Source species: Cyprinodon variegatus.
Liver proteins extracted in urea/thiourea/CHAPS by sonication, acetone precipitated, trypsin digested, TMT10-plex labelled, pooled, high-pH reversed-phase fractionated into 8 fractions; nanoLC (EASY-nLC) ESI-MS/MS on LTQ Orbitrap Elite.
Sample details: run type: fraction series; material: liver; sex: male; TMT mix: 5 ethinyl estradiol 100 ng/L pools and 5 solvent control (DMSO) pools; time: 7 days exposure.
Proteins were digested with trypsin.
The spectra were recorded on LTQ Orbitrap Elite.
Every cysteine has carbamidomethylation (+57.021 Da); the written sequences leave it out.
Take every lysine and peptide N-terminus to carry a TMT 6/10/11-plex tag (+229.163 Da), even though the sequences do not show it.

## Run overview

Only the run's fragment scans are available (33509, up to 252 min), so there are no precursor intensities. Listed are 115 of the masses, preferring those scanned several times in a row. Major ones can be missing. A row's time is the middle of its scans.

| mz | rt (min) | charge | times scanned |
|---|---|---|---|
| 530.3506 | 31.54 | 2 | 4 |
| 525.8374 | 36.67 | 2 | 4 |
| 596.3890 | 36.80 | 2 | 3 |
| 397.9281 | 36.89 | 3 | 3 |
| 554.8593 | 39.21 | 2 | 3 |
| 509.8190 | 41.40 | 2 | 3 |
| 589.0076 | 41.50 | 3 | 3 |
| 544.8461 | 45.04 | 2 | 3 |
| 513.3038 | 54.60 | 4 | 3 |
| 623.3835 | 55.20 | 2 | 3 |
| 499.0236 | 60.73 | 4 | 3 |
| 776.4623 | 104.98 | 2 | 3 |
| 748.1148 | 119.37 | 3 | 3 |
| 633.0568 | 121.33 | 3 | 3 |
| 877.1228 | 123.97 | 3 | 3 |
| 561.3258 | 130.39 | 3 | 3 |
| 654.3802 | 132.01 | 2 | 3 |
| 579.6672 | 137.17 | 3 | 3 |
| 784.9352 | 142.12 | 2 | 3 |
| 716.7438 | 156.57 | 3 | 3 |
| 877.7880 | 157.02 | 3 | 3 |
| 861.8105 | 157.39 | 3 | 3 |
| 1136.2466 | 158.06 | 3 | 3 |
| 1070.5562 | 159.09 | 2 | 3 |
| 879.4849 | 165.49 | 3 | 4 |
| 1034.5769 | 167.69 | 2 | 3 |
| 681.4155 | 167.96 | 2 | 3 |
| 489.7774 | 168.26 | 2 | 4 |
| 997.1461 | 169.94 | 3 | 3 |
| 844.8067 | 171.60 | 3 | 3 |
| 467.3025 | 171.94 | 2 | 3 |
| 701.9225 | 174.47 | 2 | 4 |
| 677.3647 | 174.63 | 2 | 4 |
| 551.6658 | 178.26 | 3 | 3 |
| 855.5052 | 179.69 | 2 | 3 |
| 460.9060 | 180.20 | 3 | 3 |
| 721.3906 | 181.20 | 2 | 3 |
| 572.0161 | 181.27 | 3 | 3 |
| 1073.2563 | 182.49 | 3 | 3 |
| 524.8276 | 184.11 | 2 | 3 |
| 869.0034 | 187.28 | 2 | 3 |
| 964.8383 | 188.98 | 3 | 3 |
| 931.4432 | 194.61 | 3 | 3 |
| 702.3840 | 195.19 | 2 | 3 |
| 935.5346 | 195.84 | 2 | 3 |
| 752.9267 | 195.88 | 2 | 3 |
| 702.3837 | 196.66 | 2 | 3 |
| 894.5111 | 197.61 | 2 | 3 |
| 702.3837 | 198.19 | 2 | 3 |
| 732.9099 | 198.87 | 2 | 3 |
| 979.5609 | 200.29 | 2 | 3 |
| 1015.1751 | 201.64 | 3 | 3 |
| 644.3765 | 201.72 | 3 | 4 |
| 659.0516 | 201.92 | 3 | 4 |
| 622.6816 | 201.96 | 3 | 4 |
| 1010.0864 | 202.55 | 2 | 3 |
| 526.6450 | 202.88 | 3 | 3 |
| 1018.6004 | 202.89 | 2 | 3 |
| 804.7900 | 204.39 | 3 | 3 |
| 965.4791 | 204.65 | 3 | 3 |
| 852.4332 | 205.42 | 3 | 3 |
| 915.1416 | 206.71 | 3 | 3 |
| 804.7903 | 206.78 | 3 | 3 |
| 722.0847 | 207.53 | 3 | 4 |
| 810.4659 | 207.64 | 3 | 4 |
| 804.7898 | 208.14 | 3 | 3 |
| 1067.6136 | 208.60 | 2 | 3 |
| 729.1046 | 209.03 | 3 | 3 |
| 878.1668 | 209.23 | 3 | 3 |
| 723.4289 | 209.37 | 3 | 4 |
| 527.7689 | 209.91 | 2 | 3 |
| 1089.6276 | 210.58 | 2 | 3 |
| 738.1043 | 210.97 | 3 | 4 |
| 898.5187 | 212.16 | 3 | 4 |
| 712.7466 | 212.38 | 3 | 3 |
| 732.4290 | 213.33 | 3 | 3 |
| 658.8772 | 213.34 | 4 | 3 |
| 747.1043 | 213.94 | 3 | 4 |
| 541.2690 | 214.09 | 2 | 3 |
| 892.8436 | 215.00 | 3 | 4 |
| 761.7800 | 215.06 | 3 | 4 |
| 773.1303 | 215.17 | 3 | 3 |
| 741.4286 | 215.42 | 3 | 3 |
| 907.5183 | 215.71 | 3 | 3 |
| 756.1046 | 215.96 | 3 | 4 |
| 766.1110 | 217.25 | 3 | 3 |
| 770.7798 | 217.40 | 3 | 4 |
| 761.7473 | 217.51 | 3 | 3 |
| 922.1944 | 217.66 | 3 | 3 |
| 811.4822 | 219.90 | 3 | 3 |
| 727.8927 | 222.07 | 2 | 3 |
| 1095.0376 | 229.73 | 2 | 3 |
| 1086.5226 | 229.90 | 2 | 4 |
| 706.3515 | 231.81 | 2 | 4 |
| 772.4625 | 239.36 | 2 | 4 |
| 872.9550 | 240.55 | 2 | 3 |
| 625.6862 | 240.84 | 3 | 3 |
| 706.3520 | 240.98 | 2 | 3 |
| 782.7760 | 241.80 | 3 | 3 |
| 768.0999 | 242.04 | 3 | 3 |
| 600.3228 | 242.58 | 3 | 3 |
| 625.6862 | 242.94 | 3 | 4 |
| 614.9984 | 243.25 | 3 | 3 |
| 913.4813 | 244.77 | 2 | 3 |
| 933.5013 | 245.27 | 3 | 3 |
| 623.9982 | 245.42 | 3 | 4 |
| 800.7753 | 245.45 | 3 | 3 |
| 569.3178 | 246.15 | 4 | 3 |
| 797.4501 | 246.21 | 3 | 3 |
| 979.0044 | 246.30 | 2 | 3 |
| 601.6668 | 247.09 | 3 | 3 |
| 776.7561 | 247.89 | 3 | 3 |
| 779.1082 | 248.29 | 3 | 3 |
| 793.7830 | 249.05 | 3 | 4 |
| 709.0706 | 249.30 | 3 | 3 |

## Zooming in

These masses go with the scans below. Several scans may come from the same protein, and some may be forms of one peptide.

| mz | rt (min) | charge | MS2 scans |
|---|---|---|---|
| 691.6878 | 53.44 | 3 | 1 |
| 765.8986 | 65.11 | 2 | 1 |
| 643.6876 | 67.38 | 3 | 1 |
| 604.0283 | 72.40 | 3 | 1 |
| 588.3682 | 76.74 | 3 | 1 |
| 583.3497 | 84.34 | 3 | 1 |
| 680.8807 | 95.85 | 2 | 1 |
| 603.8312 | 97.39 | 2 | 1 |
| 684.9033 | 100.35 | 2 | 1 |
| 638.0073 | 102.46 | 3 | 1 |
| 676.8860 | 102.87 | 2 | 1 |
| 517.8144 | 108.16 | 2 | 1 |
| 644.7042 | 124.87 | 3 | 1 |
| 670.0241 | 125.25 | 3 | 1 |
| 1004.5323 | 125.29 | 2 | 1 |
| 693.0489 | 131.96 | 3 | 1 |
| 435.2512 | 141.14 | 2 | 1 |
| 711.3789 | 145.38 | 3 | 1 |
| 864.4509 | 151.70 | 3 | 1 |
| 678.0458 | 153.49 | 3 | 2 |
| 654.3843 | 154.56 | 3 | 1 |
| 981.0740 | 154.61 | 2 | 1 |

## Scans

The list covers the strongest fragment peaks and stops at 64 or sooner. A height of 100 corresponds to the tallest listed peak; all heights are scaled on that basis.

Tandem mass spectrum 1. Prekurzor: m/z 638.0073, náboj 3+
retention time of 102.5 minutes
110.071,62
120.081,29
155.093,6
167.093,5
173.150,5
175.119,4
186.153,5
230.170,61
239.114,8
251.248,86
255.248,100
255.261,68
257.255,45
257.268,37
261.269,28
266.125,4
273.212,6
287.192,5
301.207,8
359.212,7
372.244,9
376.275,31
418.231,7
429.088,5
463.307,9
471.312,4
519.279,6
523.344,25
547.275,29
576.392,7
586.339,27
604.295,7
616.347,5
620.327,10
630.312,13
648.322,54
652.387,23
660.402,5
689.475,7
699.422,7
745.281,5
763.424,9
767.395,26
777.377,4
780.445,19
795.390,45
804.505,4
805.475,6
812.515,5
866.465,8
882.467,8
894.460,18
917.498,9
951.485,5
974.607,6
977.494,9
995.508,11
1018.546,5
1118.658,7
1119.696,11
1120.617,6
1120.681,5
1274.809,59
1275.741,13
Peak assignments: 376.28 = y1 +K, 523.34 = y2 +F, 652.39 = y3 +E, 780.45 = y4 +Q, 917.50 = y5 +H, 1018.55 = y6 +T, 287.19 = b1 +G, 418.23 = b2 +M, 547.28 = b3 +E, 648.32 = b4 +T, 795.39 = b5 +F, 894.46 = b6 +V, 995.51 = b7 +T, 763.42 = y4-NH3, 630.31 = b4-H2O, 777.38 = b5-H2O, 977.49 = b7-H2O, 519.28 = a3, 620.33 = a4, 767.40 = a5, 866.47 = a6, 110.07 = immonium H, 120.08 = immonium F, 230.17 = tag ion
Possible identities:
- GMETFVTHQEFK (firm)

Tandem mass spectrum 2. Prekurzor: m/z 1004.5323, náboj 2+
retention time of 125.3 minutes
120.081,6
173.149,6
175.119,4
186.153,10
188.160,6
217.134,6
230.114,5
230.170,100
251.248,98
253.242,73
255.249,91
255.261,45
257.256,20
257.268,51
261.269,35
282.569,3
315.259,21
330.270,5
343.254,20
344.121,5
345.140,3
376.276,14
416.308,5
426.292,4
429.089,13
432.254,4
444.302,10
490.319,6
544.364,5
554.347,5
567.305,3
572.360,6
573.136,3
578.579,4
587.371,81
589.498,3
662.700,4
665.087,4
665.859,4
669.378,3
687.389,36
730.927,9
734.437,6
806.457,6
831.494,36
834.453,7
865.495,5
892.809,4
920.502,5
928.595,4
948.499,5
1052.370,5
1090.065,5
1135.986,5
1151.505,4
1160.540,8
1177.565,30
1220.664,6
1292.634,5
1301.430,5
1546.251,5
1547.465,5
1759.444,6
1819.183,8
Peak assignments: 376.28 = y1 +K, 490.32 = y2 +N, 587.37 = y3 +P, 734.44 = y4 +F, 831.49 = y5 +P, 343.25 = b1 +L, 444.30 = b2 +T, 572.36 = b3 +Q, 687.39 = b4 +D, 834.45 = b5 +F, 948.50 = b6 +N, 1177.57 = b8 +ND, 426.29 = b2-H2O, 554.35 = b3-H2O, 669.38 = b4-H2O, 1160.54 = b8-NH3, 315.26 = a1, 416.31 = a2, 544.36 = a3, 806.46 = a5, 920.50 = a6, 344.12 = NND internal, 345.14 = TQD internal, 120.08 = immonium F, 230.17 = tag ion
Possible identities:
- LTQDFNNDPFPNK (firm)

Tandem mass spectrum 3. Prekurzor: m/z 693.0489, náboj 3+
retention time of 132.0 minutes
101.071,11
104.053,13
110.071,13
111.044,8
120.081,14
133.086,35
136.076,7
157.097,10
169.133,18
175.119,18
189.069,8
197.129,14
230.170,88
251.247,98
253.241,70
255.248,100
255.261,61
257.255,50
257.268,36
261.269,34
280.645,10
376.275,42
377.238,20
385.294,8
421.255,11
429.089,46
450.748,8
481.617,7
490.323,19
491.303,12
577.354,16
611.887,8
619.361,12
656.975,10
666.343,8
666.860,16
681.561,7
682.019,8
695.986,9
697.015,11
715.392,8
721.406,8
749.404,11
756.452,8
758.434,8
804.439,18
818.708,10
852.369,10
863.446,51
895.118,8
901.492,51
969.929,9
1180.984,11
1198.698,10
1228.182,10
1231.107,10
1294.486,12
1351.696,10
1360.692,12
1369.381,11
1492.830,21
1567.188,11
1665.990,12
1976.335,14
Peak assignments: 376.28 = y1 +K, 491.30 = y2 +D, 619.36 = y3 +Q, 804.44 = y5 +GQ, 901.49 = y6 +P, 377.24 = b1 +F, 490.32 = b2 +L, 577.35 = b3 +S, 749.40 = b5 +N[Deamidated]G, 863.45 = b6 +N, 721.41 = a5, 101.07 = immonium Q, 120.08 = immonium F, 230.17 = tag ion
Possible identities:
- FLSN[Deamidated]GNVTIPGQQDK (good)

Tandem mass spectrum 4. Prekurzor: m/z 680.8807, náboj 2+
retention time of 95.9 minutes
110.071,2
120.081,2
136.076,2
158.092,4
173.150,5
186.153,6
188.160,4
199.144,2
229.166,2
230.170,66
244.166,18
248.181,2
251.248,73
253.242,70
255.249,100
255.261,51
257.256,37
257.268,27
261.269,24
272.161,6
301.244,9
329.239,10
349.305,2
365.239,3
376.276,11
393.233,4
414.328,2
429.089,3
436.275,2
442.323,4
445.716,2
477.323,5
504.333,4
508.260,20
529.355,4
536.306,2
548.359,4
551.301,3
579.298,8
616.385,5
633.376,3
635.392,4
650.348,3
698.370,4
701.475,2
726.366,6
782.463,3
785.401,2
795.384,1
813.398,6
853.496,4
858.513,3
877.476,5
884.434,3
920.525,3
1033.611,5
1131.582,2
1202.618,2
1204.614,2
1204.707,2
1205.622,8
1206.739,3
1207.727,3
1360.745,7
Peak assignments: 376.28 = y1 +K, 477.32 = y2 +T, 548.36 = y3 +A, 635.39 = y4 +S, 782.46 = y5 +F, 853.50 = y6 +A, 393.23 = b1 +Y, 508.26 = b2 +D, 579.30 = b3 +A, 726.37 = b4 +F, 813.40 = b5 +S, 884.43 = b6 +A, 795.38 = b5-H2O, 365.24 = a1, 551.30 = a3, 698.37 = a4, 785.40 = a5, 1360.75 = parent, 120.08 = immonium F, 136.08 = immonium Y, 230.17 = tag ion
Possible identities:
- YDAFSATK (good)
Likely co-fragmented peptide: VISSIEQK, charge 2, m/z 681.43; its peaks: 442.32 = b2, 504.33 = y2, 529.36 = b3, 616.39 = b4, 633.38 = y3, 858.51 = b6, 920.53 = y6, 1033.61 = y7

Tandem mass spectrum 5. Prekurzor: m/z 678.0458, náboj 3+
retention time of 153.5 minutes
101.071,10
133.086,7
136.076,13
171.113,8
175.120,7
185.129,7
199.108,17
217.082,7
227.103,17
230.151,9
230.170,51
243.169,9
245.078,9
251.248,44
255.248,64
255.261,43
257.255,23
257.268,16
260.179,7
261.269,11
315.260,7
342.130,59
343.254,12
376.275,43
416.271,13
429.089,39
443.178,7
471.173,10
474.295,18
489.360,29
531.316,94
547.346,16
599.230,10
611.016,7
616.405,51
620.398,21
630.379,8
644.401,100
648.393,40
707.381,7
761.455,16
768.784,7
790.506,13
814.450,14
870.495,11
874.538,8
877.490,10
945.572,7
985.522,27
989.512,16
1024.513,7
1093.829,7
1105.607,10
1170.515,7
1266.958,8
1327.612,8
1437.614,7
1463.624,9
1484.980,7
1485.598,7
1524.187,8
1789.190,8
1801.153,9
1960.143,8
Peak assignments: 376.28 = y1 +K, 489.36 = y2 +L, 620.40 = y3 +M, 790.51 = y5 +IG, 343.25 = b1 +I, 474.30 = b2 +M, 531.32 = b3 +G, 644.40 = b4 +I, 870.50 = b6 +PE, 985.52 = b7 +D, 315.26 = a1, 616.41 = a4, 342.13 = PED internal, 471.17 = PEDE internal, 599.23 = PEDEQ internal, 101.07 = immonium Q, 230.17 = tag ion
Possible identities:
- IMGIPEDEQIGMLK (firm)

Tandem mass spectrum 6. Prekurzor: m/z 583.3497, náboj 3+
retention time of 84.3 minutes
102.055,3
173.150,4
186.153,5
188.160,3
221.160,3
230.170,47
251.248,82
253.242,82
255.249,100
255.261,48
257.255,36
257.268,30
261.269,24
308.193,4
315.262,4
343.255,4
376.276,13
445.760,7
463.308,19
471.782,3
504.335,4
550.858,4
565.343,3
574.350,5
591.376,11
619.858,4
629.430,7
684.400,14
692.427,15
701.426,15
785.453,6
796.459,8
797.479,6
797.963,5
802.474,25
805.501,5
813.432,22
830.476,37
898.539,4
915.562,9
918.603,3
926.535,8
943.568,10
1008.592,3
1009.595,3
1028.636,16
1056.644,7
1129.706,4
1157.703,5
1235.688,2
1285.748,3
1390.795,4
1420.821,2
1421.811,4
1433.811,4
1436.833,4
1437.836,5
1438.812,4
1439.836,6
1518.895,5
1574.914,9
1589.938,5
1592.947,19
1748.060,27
Peak assignments: 376.28 = y1 +K, 463.31 = y2 +S, 591.38 = y3 +Q, 692.43 = y4 +T, 805.50 = y5 +L, 918.60 = y6 +I, 343.26 = b1 +L, 701.43 = b4 +SRD, 830.48 = b5 +E, 943.57 = b6 +I, 1056.64 = b7 +L, 1157.70 = b8 +T, 1285.75 = b9 +Q, 574.35 = y3-NH3, 684.40 = b4-NH3, 813.43 = b5-NH3, 926.54 = b6-NH3, 315.26 = a1, 802.47 = a5, 915.56 = a6, 1748.06 = parent, 102.06 = immonium E
Possible identities:
- LSRDEILTQSK (firm)

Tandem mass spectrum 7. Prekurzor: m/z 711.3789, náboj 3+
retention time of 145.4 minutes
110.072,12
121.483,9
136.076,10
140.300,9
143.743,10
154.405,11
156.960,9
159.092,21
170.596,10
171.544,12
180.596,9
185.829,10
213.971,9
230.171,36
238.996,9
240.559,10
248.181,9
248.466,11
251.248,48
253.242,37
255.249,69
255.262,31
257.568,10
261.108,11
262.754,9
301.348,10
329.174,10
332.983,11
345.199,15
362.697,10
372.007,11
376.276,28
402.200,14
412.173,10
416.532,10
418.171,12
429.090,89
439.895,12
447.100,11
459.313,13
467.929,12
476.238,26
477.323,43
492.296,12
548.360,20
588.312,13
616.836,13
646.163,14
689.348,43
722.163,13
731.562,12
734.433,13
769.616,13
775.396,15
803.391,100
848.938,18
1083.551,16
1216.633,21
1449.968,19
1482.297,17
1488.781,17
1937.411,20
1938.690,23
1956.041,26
Peak assignments: 376.28 = y1 +K, 477.32 = y2 +T, 548.36 = y3 +A, 734.43 = y4 +W, 345.20 = b1 +N[Deamidated], 476.24 = b2 +M, 689.35 = b4 +VN, 803.39 = b5 +N, 459.31 = y2-H2O, 775.40 = a5, 159.09 = immonium W, 230.17 = tag ion
Possible identities:
- N[Deamidated]MVNNPLAQADWATK (firm)

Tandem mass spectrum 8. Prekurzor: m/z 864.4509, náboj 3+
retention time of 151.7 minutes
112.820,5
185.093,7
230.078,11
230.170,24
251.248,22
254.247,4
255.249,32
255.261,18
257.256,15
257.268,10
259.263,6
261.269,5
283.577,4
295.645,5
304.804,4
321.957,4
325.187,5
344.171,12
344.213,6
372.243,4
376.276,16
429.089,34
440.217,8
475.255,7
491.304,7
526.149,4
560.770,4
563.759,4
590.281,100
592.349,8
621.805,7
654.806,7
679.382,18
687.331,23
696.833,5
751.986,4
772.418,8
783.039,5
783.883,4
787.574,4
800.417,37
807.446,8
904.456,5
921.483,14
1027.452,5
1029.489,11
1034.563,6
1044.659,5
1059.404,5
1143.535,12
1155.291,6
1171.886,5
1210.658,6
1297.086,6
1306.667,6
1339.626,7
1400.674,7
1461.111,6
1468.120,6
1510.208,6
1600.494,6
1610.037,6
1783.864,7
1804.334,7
Peak assignments: 376.28 = y1 +K, 491.30 = y2 +D, 592.35 = y3 +T, 679.38 = y4 +S, 807.45 = y5 +Q, 921.48 = y6 +N, 1034.56 = y7 +L, 344.21 = b1 +N, 475.26 = b2 +M, 590.28 = b3 +D, 687.33 = b4 +P, 800.42 = b5 +L, 1029.49 = b7 +ND, 1143.54 = b8 +N, 904.46 = y6-NH3, 772.42 = a5, 230.08 = ND internal, 325.19 = PLN internal, 440.22 = DPLN internal, 230.17 = tag ion
Possible identities:
- NMDPLNDNVTTLLNQSTDK (firm)

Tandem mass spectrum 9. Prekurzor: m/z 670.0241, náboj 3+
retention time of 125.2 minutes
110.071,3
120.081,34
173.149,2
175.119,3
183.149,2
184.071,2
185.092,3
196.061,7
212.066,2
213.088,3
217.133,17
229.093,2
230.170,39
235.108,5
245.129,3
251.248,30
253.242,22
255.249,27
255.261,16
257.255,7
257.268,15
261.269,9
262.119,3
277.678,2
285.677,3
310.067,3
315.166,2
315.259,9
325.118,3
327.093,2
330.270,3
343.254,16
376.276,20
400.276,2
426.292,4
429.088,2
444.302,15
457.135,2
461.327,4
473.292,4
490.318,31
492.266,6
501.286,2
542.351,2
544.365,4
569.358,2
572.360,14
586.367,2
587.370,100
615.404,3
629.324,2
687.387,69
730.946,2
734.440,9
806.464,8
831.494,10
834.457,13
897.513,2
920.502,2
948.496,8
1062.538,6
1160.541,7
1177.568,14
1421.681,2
Same neutral mass as scan 2, at another charge and at about the same time. The peaks in common include scan 2's b5, b6, b8, y1, y2, y3, y4 and y5.
Peak assignments: 376.28 = y1 +K, 490.32 = y2 +N, 587.37 = y3 +P, 734.44 = y4 +F, 831.49 = y5 +P, 343.25 = b1 +L, 444.30 = b2 +T, 572.36 = b3 +Q, 687.39 = b4 +D, 834.46 = b5 +F, 948.50 = b6 +N, 1062.54 = b7 +N, 1177.57 = b8 +D, 1421.68 = b10 +PF, 473.29 = y2-NH3, 569.36 = y3-H2O, 285.68 = y3-NH3(2+), 426.29 = b2-H2O, 1160.54 = b8-NH3, 315.26 = a1, 544.37 = a3, 806.46 = a5, 920.50 = a6, 185.09 = DP-CO internal, 213.09 = DP internal, 217.13 = PF-CO internal, 229.09 = NN internal, 245.13 = PF internal, 262.12 = FN internal, 120.08 = immonium F, 230.17 = tag ion
Possible identities:
- LTQDFNNDPFPNK (firm)

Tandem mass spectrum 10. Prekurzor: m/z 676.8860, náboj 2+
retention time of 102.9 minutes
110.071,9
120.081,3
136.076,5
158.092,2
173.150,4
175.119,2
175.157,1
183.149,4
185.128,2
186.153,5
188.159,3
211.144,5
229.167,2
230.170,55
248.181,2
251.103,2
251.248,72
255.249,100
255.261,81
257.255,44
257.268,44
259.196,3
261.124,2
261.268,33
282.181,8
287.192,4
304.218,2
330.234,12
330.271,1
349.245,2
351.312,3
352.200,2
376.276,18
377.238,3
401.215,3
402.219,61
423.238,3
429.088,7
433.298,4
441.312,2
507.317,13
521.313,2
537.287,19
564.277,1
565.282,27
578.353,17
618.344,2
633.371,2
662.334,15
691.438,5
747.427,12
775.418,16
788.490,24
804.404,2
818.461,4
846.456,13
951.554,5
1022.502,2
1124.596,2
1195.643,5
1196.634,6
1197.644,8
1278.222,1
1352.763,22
Peak assignments: 376.28 = y1 +K, 507.32 = y2 +M, 578.35 = y3 +A, 691.44 = y4 +L, 788.49 = y5 +P, 951.55 = y6 +Y, 287.19 = b1 +G, 402.22 = b2 +D, 565.28 = b3 +Y, 662.33 = b4 +P, 775.42 = b5 +L, 846.46 = b6 +A, 259.20 = a1, 537.29 = a3, 747.43 = a5, 818.46 = a6, 1352.76 = parent, 282.18 = PLA internal, 136.08 = immonium Y, 230.17 = tag ion
Possible identities:
- GDYPLAMK (firm)

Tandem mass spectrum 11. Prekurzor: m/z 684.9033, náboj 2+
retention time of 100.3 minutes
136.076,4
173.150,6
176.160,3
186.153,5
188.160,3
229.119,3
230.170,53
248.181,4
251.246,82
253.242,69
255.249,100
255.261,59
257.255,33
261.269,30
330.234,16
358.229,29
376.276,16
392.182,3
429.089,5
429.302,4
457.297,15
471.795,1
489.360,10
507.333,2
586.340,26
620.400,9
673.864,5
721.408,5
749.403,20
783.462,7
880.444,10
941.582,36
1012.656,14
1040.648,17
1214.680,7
Peak assignments: 376.28 = y1 +K, 489.36 = y2 +I, 620.40 = y3 +M, 783.46 = y4 +Y, 358.23 = b1 +Q, 457.30 = b2 +V, 586.34 = b3 +E, 749.40 = b4 +Y, 880.44 = b5 +M, 330.23 = a1, 429.30 = a2, 721.41 = a4, 392.18 = VEY internal, 136.08 = immonium Y, 230.17 = tag ion
Possible identities:
- QVEYMIK (firm)

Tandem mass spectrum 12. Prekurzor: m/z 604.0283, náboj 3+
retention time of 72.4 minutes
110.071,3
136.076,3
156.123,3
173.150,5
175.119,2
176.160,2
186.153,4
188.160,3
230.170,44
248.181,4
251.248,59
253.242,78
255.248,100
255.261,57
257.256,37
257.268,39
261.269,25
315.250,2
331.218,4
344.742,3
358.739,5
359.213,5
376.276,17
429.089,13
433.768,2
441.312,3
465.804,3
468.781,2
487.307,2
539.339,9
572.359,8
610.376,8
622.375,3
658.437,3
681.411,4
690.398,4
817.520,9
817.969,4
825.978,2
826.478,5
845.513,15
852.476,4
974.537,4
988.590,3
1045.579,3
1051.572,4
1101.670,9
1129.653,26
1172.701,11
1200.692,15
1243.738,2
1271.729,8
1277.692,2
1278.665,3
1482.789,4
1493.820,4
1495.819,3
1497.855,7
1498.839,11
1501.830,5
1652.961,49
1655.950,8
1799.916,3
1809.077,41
Peak assignments: 376.28 = y1 +K, 539.34 = y2 +Y, 610.38 = y3 +A, 681.41 = y4 +A, 852.48 = y6 +GN, 359.21 = b1 +E, 358.74 = b2(2+) +K, 845.51 = b3 +E, 1129.65 = b6 +LGN, 1200.69 = b7 +A, 1271.73 = b8 +A, 331.22 = a1, 817.52 = a3, 1101.67 = a6, 1172.70 = a7, 1243.74 = a8, 136.08 = immonium Y, 230.17 = tag ion
Possible identities:
- EKELGNAAYK (firm)

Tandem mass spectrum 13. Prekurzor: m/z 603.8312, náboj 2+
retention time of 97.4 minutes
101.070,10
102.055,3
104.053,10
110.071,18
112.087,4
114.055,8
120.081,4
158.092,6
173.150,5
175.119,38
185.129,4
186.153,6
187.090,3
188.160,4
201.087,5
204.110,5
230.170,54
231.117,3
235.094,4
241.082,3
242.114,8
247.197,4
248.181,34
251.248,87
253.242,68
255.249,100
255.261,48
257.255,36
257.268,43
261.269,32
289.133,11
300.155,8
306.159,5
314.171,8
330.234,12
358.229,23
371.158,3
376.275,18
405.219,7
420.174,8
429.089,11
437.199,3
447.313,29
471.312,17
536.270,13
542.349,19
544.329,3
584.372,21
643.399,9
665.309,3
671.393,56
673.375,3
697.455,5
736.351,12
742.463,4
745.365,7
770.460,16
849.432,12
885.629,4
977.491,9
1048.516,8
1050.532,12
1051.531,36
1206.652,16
Peak assignments: 175.12 = y1 +R, 306.16 = y2 +M, 437.20 = y3 +M, 536.27 = y4 +V, 665.31 = y5 +E, 736.35 = y6 +A, 849.43 = y7 +I, 358.23 = b1 +Q, 471.31 = b2 +I, 542.35 = b3 +A, 671.39 = b4 +E, 770.46 = b5 +V, 158.09 = y1-NH3, 289.13 = y2-NH3, 420.17 = y3-NH3, 330.23 = a1, 643.40 = a4, 742.46 = a5, 1206.65 = parent, 300.16 = AEV internal, 314.17 = IAE internal, 101.07 = immonium Q, 102.06 = immonium E, 104.05 = immonium M, 112.09 = immonium R-NH3, 230.17 = tag ion
Possible identities:
- QIAEVMMR (firm)

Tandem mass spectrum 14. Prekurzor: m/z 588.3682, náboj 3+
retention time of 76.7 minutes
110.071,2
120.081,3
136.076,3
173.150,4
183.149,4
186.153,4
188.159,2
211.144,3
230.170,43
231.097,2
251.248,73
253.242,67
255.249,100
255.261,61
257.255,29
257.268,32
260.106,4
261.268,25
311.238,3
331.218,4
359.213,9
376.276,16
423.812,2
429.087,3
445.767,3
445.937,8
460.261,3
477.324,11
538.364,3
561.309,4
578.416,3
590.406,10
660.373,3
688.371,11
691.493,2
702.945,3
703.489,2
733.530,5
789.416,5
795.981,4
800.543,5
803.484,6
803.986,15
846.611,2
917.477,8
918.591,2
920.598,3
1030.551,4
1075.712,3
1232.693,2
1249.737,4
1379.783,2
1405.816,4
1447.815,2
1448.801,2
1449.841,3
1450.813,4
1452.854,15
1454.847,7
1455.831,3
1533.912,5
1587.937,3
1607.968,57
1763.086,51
Peak assignments: 376.28 = y1 +K, 733.53 = y2 +K, 846.61 = y3 +L, 423.81 = y3(2+), 538.36 = y5(2+) +TQ, 702.95 = y8(2+) +TEV, 359.21 = b1 +E, 460.26 = b2 +T, 688.37 = b4 +EV, 789.42 = b5 +T, 917.48 = b6 +Q, 1030.55 = b7 +L, 331.22 = a1, 561.31 = a3, 660.37 = a4, 1763.09 = parent, 230.17 = tag ion
Possible identities:
- ETEVTQLKK (good)

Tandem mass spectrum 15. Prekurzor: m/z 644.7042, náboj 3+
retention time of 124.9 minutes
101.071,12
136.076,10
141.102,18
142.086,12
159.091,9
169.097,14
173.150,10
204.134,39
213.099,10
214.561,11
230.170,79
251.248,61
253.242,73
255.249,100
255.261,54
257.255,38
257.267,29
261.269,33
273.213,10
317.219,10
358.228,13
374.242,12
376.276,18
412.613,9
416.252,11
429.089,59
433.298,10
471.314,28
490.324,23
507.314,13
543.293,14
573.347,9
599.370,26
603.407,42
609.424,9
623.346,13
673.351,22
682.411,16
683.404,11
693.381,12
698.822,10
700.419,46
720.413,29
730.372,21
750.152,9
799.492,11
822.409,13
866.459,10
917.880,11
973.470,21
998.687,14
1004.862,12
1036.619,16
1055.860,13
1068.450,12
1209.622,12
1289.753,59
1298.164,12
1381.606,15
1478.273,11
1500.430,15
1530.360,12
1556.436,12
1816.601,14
Peak assignments: 376.28 = y1 +K, 507.31 = y2 +M, 693.38 = y4 +AD, 358.23 = b1 +Q, 471.31 = b2 +L, 599.37 = b3 +Q, 700.42 = b4 +T, 799.49 = b5 +V, 682.41 = b4-H2O, 101.07 = immonium Q, 230.17 = tag ion
Possible identities:
- QLQTVQAQLADMK (good)

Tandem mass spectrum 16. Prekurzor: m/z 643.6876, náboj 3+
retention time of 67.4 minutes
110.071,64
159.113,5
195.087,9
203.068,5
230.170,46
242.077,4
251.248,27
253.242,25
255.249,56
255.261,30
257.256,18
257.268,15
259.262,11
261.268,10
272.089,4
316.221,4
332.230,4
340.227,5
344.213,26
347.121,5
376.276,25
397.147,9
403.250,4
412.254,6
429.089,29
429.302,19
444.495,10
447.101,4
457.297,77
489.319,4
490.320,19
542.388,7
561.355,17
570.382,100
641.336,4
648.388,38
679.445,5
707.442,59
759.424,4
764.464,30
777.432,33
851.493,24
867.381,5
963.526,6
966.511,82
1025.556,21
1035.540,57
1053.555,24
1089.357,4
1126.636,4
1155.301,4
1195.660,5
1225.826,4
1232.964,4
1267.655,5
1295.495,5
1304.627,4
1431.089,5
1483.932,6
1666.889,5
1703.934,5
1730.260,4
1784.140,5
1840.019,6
Peak assignments: 376.28 = y1 +K, 490.32 = y2 +N, 561.36 = y3 +A, 648.39 = y4 +S, 777.43 = y5 +E, 963.53 = y7 +SV, 344.21 = b1 +N, 457.30 = b2 +I, 570.38 = b3 +I, 707.44 = b4 +H, 764.46 = b5 +G, 851.49 = b6 +S, 1053.56 = b8 +DS, 641.34 = b10(2+) +VE, 759.42 = y5-H2O, 1035.54 = b8-H2O, 316.22 = a1, 429.30 = a2, 542.39 = a3, 679.45 = a4, 1025.56 = a8, 195.09 = HG internal, 203.07 = SD internal, 347.12 = GSDS internal, 397.15 = HGSD internal, 110.07 = immonium H, 230.17 = tag ion
Possible identities:
- NIIHGSDSVESANK (firm)

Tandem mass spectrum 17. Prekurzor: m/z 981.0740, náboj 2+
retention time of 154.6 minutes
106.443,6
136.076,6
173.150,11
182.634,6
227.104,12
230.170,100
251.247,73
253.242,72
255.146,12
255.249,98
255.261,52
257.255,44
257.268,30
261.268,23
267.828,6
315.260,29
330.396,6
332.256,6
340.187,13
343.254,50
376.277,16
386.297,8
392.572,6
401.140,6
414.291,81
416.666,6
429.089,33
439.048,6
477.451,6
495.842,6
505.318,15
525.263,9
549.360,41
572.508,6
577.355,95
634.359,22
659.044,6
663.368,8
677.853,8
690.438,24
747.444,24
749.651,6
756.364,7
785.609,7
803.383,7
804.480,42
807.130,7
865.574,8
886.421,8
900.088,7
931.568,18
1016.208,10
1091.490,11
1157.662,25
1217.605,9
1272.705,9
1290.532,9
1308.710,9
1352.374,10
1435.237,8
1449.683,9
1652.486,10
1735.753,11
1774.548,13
Peak assignments: 376.28 = y1 +K, 505.32 = y2 +E, 634.36 = y3 +E, 747.44 = y4 +L, 931.57 = y6 +LA, 1157.66 = y8 +PE, 343.25 = b1 +L, 414.29 = b2 +A, 577.36 = b3 +Y, 690.44 = b4 +I, 804.48 = b5 +N, 315.26 = a1, 386.30 = a2, 549.36 = a3, 340.19 = PEL internal, 136.08 = immonium Y, 230.17 = tag ion
Possible identities:
- LAYINPELALEEK (firm)

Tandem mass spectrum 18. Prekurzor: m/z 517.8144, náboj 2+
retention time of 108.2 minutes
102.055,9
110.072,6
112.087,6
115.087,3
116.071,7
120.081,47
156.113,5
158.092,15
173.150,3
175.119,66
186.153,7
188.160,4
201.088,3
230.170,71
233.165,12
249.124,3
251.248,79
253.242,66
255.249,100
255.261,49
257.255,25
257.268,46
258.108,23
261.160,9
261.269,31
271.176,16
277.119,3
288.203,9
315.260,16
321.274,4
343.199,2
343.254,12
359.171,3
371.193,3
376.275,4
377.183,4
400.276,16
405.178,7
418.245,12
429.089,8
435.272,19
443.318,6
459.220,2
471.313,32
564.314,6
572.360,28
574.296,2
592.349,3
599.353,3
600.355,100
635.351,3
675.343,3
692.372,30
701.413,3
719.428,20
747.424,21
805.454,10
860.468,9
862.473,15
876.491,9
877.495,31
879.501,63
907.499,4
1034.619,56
Peak assignments: 175.12 = y1 +R, 288.20 = y2 +L, 435.27 = y3 +F, 564.31 = y4 +E, 635.35 = y5 +A, 692.37 = y6 +G, 343.25 = b1 +I, 400.28 = b2 +G, 471.31 = b3 +A, 600.36 = b4 +E, 747.42 = b5 +F, 158.09 = y1-NH3, 271.18 = y2-NH3, 418.25 = y3-NH3, 675.34 = y6-NH3, 315.26 = a1, 443.32 = a3, 572.36 = a4, 719.43 = a5, 1034.62 = parent, 258.11 = GAE internal, 405.18 = GAEF internal, 102.06 = immonium E, 112.09 = immonium R-NH3, 120.08 = immonium F, 230.17 = tag ion
Possible identities:
- IGAEFLR (firm)

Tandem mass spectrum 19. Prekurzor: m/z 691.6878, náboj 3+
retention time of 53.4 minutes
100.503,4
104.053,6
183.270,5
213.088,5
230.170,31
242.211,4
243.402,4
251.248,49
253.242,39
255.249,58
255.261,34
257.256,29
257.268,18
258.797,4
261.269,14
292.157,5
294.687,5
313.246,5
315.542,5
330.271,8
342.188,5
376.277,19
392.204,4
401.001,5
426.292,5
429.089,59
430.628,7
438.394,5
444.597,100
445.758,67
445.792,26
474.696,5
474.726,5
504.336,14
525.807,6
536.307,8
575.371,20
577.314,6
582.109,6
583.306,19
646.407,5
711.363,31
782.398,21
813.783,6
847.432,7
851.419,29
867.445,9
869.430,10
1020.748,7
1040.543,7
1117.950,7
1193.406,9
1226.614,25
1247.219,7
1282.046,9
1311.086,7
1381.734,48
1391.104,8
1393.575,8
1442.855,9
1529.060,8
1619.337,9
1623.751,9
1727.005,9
Peak assignments: 376.28 = y1 +K, 504.34 = y2 +Q, 575.37 = y3 +A, 646.41 = y4 +A, 583.31 = b3 +HTD, 292.16 = b3(2+), 711.36 = b4 +Q, 782.40 = b5 +A, 869.43 = b6 +S, 851.42 = b6-H2O, 104.05 = immonium M, 230.17 = tag ion
Possible identities:
- HTDQASMPDNTAAQK (firm)

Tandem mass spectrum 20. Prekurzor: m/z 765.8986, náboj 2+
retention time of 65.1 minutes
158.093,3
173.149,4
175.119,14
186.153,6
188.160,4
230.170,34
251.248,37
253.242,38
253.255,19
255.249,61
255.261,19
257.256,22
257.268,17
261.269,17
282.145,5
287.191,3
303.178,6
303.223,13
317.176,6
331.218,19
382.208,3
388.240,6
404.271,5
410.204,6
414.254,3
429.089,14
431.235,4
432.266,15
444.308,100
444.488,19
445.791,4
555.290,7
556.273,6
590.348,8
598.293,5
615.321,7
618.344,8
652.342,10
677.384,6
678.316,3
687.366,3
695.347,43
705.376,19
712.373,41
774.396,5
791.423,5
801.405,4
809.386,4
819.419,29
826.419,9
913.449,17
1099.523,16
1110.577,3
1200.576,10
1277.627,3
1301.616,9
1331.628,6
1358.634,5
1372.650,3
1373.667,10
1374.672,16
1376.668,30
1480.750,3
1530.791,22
Peak assignments: 175.12 = y1 +R, 303.18 = y3 +GA, 431.24 = y4 +Q, 615.32 = y6 +PS, 712.37 = y7 +P, 826.42 = y8 +N, 913.45 = y9 +S, 1099.52 = y10 +W, 1200.58 = y11 +T, 331.22 = b1 +T, 432.27 = b2 +T, 618.34 = b3 +W, 705.38 = b4 +S, 819.42 = b5 +N, 158.09 = y1-NH3, 598.29 = y6-NH3, 695.35 = y7-NH3, 809.39 = y8-NH3, 414.25 = b2-H2O, 687.37 = b4-H2O, 801.41 = b5-H2O, 303.22 = a1, 404.27 = a2, 590.35 = a3, 677.38 = a4, 791.42 = a5, 1530.79 = parent, 282.15 = PPS internal, 410.20 = PPSQ internal, 230.17 = tag ion
Possible identities:
- TTWSNPPSQGAR (firm)

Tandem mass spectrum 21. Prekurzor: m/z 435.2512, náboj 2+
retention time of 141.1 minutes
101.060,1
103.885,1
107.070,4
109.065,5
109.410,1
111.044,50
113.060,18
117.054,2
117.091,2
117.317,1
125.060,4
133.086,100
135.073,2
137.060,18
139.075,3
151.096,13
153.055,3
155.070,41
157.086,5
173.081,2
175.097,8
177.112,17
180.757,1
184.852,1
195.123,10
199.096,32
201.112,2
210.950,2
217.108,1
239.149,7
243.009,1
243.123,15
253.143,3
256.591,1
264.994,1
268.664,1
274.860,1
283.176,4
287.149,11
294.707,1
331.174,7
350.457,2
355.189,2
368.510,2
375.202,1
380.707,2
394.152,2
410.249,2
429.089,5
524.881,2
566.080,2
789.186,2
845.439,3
Peak assignments: no assignments
Possible identities: not identified

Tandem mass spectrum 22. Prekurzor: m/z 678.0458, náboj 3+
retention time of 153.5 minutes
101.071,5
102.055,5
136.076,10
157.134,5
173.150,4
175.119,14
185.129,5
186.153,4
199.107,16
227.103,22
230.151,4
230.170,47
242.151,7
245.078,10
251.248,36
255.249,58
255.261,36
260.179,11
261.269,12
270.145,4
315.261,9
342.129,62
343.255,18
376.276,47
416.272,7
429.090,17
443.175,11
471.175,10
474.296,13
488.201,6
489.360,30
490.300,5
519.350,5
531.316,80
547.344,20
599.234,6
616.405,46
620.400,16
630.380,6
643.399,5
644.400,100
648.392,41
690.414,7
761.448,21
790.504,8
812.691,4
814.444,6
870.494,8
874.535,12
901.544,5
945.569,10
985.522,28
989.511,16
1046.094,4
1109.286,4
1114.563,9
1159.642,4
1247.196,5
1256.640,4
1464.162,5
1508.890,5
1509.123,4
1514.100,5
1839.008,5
The same precursor as scan 5 and at about the same time. Recurring here: that scan's b3, b4, b6, b7, y1, y2, y3 and y5.
Peak assignments: 376.28 = y1 +K, 489.36 = y2 +L, 620.40 = y3 +M, 790.50 = y5 +IG, 343.26 = b1 +I, 474.30 = b2 +M, 531.32 = b3 +G, 644.40 = b4 +I, 870.49 = b6 +PE, 985.52 = b7 +D, 1114.56 = b8 +E, 901.54 = y6-NH3, 315.26 = a1, 616.41 = a4, 342.13 = PED internal, 471.18 = PEDE internal, 599.23 = PEDEQ internal, 101.07 = immonium Q, 102.06 = immonium E, 230.17 = tag ion
Possible identities:
- IMGIPEDEQIGMLK (firm)

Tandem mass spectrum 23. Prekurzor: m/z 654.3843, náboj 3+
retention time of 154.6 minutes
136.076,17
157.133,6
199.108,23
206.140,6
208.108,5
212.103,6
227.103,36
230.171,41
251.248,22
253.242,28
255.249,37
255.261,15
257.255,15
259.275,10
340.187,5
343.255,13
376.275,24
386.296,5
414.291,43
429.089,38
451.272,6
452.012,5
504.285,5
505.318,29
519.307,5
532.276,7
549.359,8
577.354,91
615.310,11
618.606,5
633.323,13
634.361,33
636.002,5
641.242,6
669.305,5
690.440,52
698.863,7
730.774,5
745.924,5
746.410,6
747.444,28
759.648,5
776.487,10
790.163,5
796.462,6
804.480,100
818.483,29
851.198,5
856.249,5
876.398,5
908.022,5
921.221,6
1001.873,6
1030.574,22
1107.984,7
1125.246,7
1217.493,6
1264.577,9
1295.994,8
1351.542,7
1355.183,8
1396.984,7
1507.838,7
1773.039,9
Same neutral mass as scan 17, in a different charge state and at about the same time. Shared peaks include scan 17's b2, b3, b4, b5, y1, y2, y3 and y4.
Peak assignments: 376.28 = y1 +K, 505.32 = y2 +E, 634.36 = y3 +E, 747.44 = y4 +L, 818.48 = y5 +A, 343.26 = b1 +L, 414.29 = b2 +A, 577.35 = b3 +Y, 690.44 = b4 +I, 804.48 = b5 +N, 1030.57 = b7 +PE, 386.30 = a2, 549.36 = a3, 776.49 = a5, 199.11 = PE-CO internal, 212.10 = NP internal, 227.10 = PE internal, 340.19 = PEL internal, 136.08 = immonium Y, 230.17 = tag ion
Possible identities:
- LAYINPELALEEK (firm)

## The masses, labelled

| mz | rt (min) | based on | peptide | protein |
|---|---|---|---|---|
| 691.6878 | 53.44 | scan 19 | HTDQASMPDNTAAQK | Myosin-9 (A0A3Q2DV74) |
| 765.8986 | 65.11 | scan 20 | TTWSNPPSQGAR | Aspartate aminotransferase (A0A3Q2CY87) |
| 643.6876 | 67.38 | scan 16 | NIIHGSDSVESANK | Nucleoside diphosphate kinase (A0A3Q2DDV6) |
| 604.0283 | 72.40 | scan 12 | EKELGNAAYK | Stress-induced-phosphoprotein 1 (A0A3Q2DAR3) |
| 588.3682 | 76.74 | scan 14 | ETEVTQLKK | Myosin-9 (A0A3Q2DV74) |
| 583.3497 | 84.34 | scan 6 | LSRDEILTQSK | Myosin-9 (A0A3Q2DV74) |
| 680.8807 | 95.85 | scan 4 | YDAFSATK | N-acyl-aliphatic-L-amino acid amidohydrolase (A0A3Q2D1Z6) |
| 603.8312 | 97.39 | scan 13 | QIAEVMMR | Aspartate aminotransferase (A0A3Q2CY87) |
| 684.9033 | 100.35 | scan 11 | QVEYMIK | Aspartate aminotransferase (A0A3Q2CY87) |
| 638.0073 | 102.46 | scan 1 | GMETFVTHQEFK | N-acyl-aliphatic-L-amino acid amidohydrolase (A0A3Q2D1Z6) |
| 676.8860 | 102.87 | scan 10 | GDYPLAMK | Stress-induced-phosphoprotein 1 (A0A3Q2DAR3) |
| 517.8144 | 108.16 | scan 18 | IGAEFLR | Aspartate aminotransferase (A0A3Q2CY87) |
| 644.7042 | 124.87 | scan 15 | QLQTVQAQLADMK | Myosin-9 (A0A3Q2DV74) |
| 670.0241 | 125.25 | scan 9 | LTQDFNNDPFPNK | Aspartate aminotransferase (A0A3Q2CY87) |
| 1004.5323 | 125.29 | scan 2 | LTQDFNNDPFPNK | Aspartate aminotransferase (A0A3Q2CY87) |
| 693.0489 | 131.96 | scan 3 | FLSN[Deamidated]GNVTIPGQQDK | Myosin-9 (A0A3Q2DV74) |
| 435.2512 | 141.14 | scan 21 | unlabelled | - |
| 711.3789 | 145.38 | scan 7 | N[Deamidated]MVNNPLAQADWATK | Myosin-9 (A0A3Q2DV74) |
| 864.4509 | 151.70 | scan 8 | NMDPLNDNVTTLLNQSTDK | Myosin-9 (A0A3Q2DV74) |
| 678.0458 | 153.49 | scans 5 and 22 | IMGIPEDEQIGMLK | Myosin-9 (A0A3Q2DV74) |
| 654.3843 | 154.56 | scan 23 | LAYINPELALEEK | Stress-induced-phosphoprotein 1 (A0A3Q2DAR3) |
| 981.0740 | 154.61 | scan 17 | LAYINPELALEEK | Stress-induced-phosphoprotein 1 (A0A3Q2DAR3) |

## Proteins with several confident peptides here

- Scans 1 and 4: 2 peptides of N-acyl-aliphatic-L-amino acid amidohydrolase (A0A3Q2D1Z6). These scans cover residues 104-111 and 165-176 of its 419 residues.
- Scans 2, 9, 11, 13, 18 and 20: 5 peptides of Aspartate aminotransferase (A0A3Q2CY87). These scans cover residues 18-30, 112-118, 205-212, 291-302 and 367-373 of its 410 residues.
- Scans 3, 5, 6, 7, 8, 14, 15, 19 and 22: 8 peptides of Myosin-9 (A0A3Q2DV74). These scans cover residues 13-27, 303-317, 329-342, 360-374, 589-607, 1165-1173, 1357-1369 and 1658-1668 of its 1697 residues.
- Scans 10, 12, 17 and 23: 3 peptides of Stress-induced-phosphoprotein 1 (A0A3Q2DAR3). These scans cover residues 228-237, 352-364 and 374-381 of its 543 residues.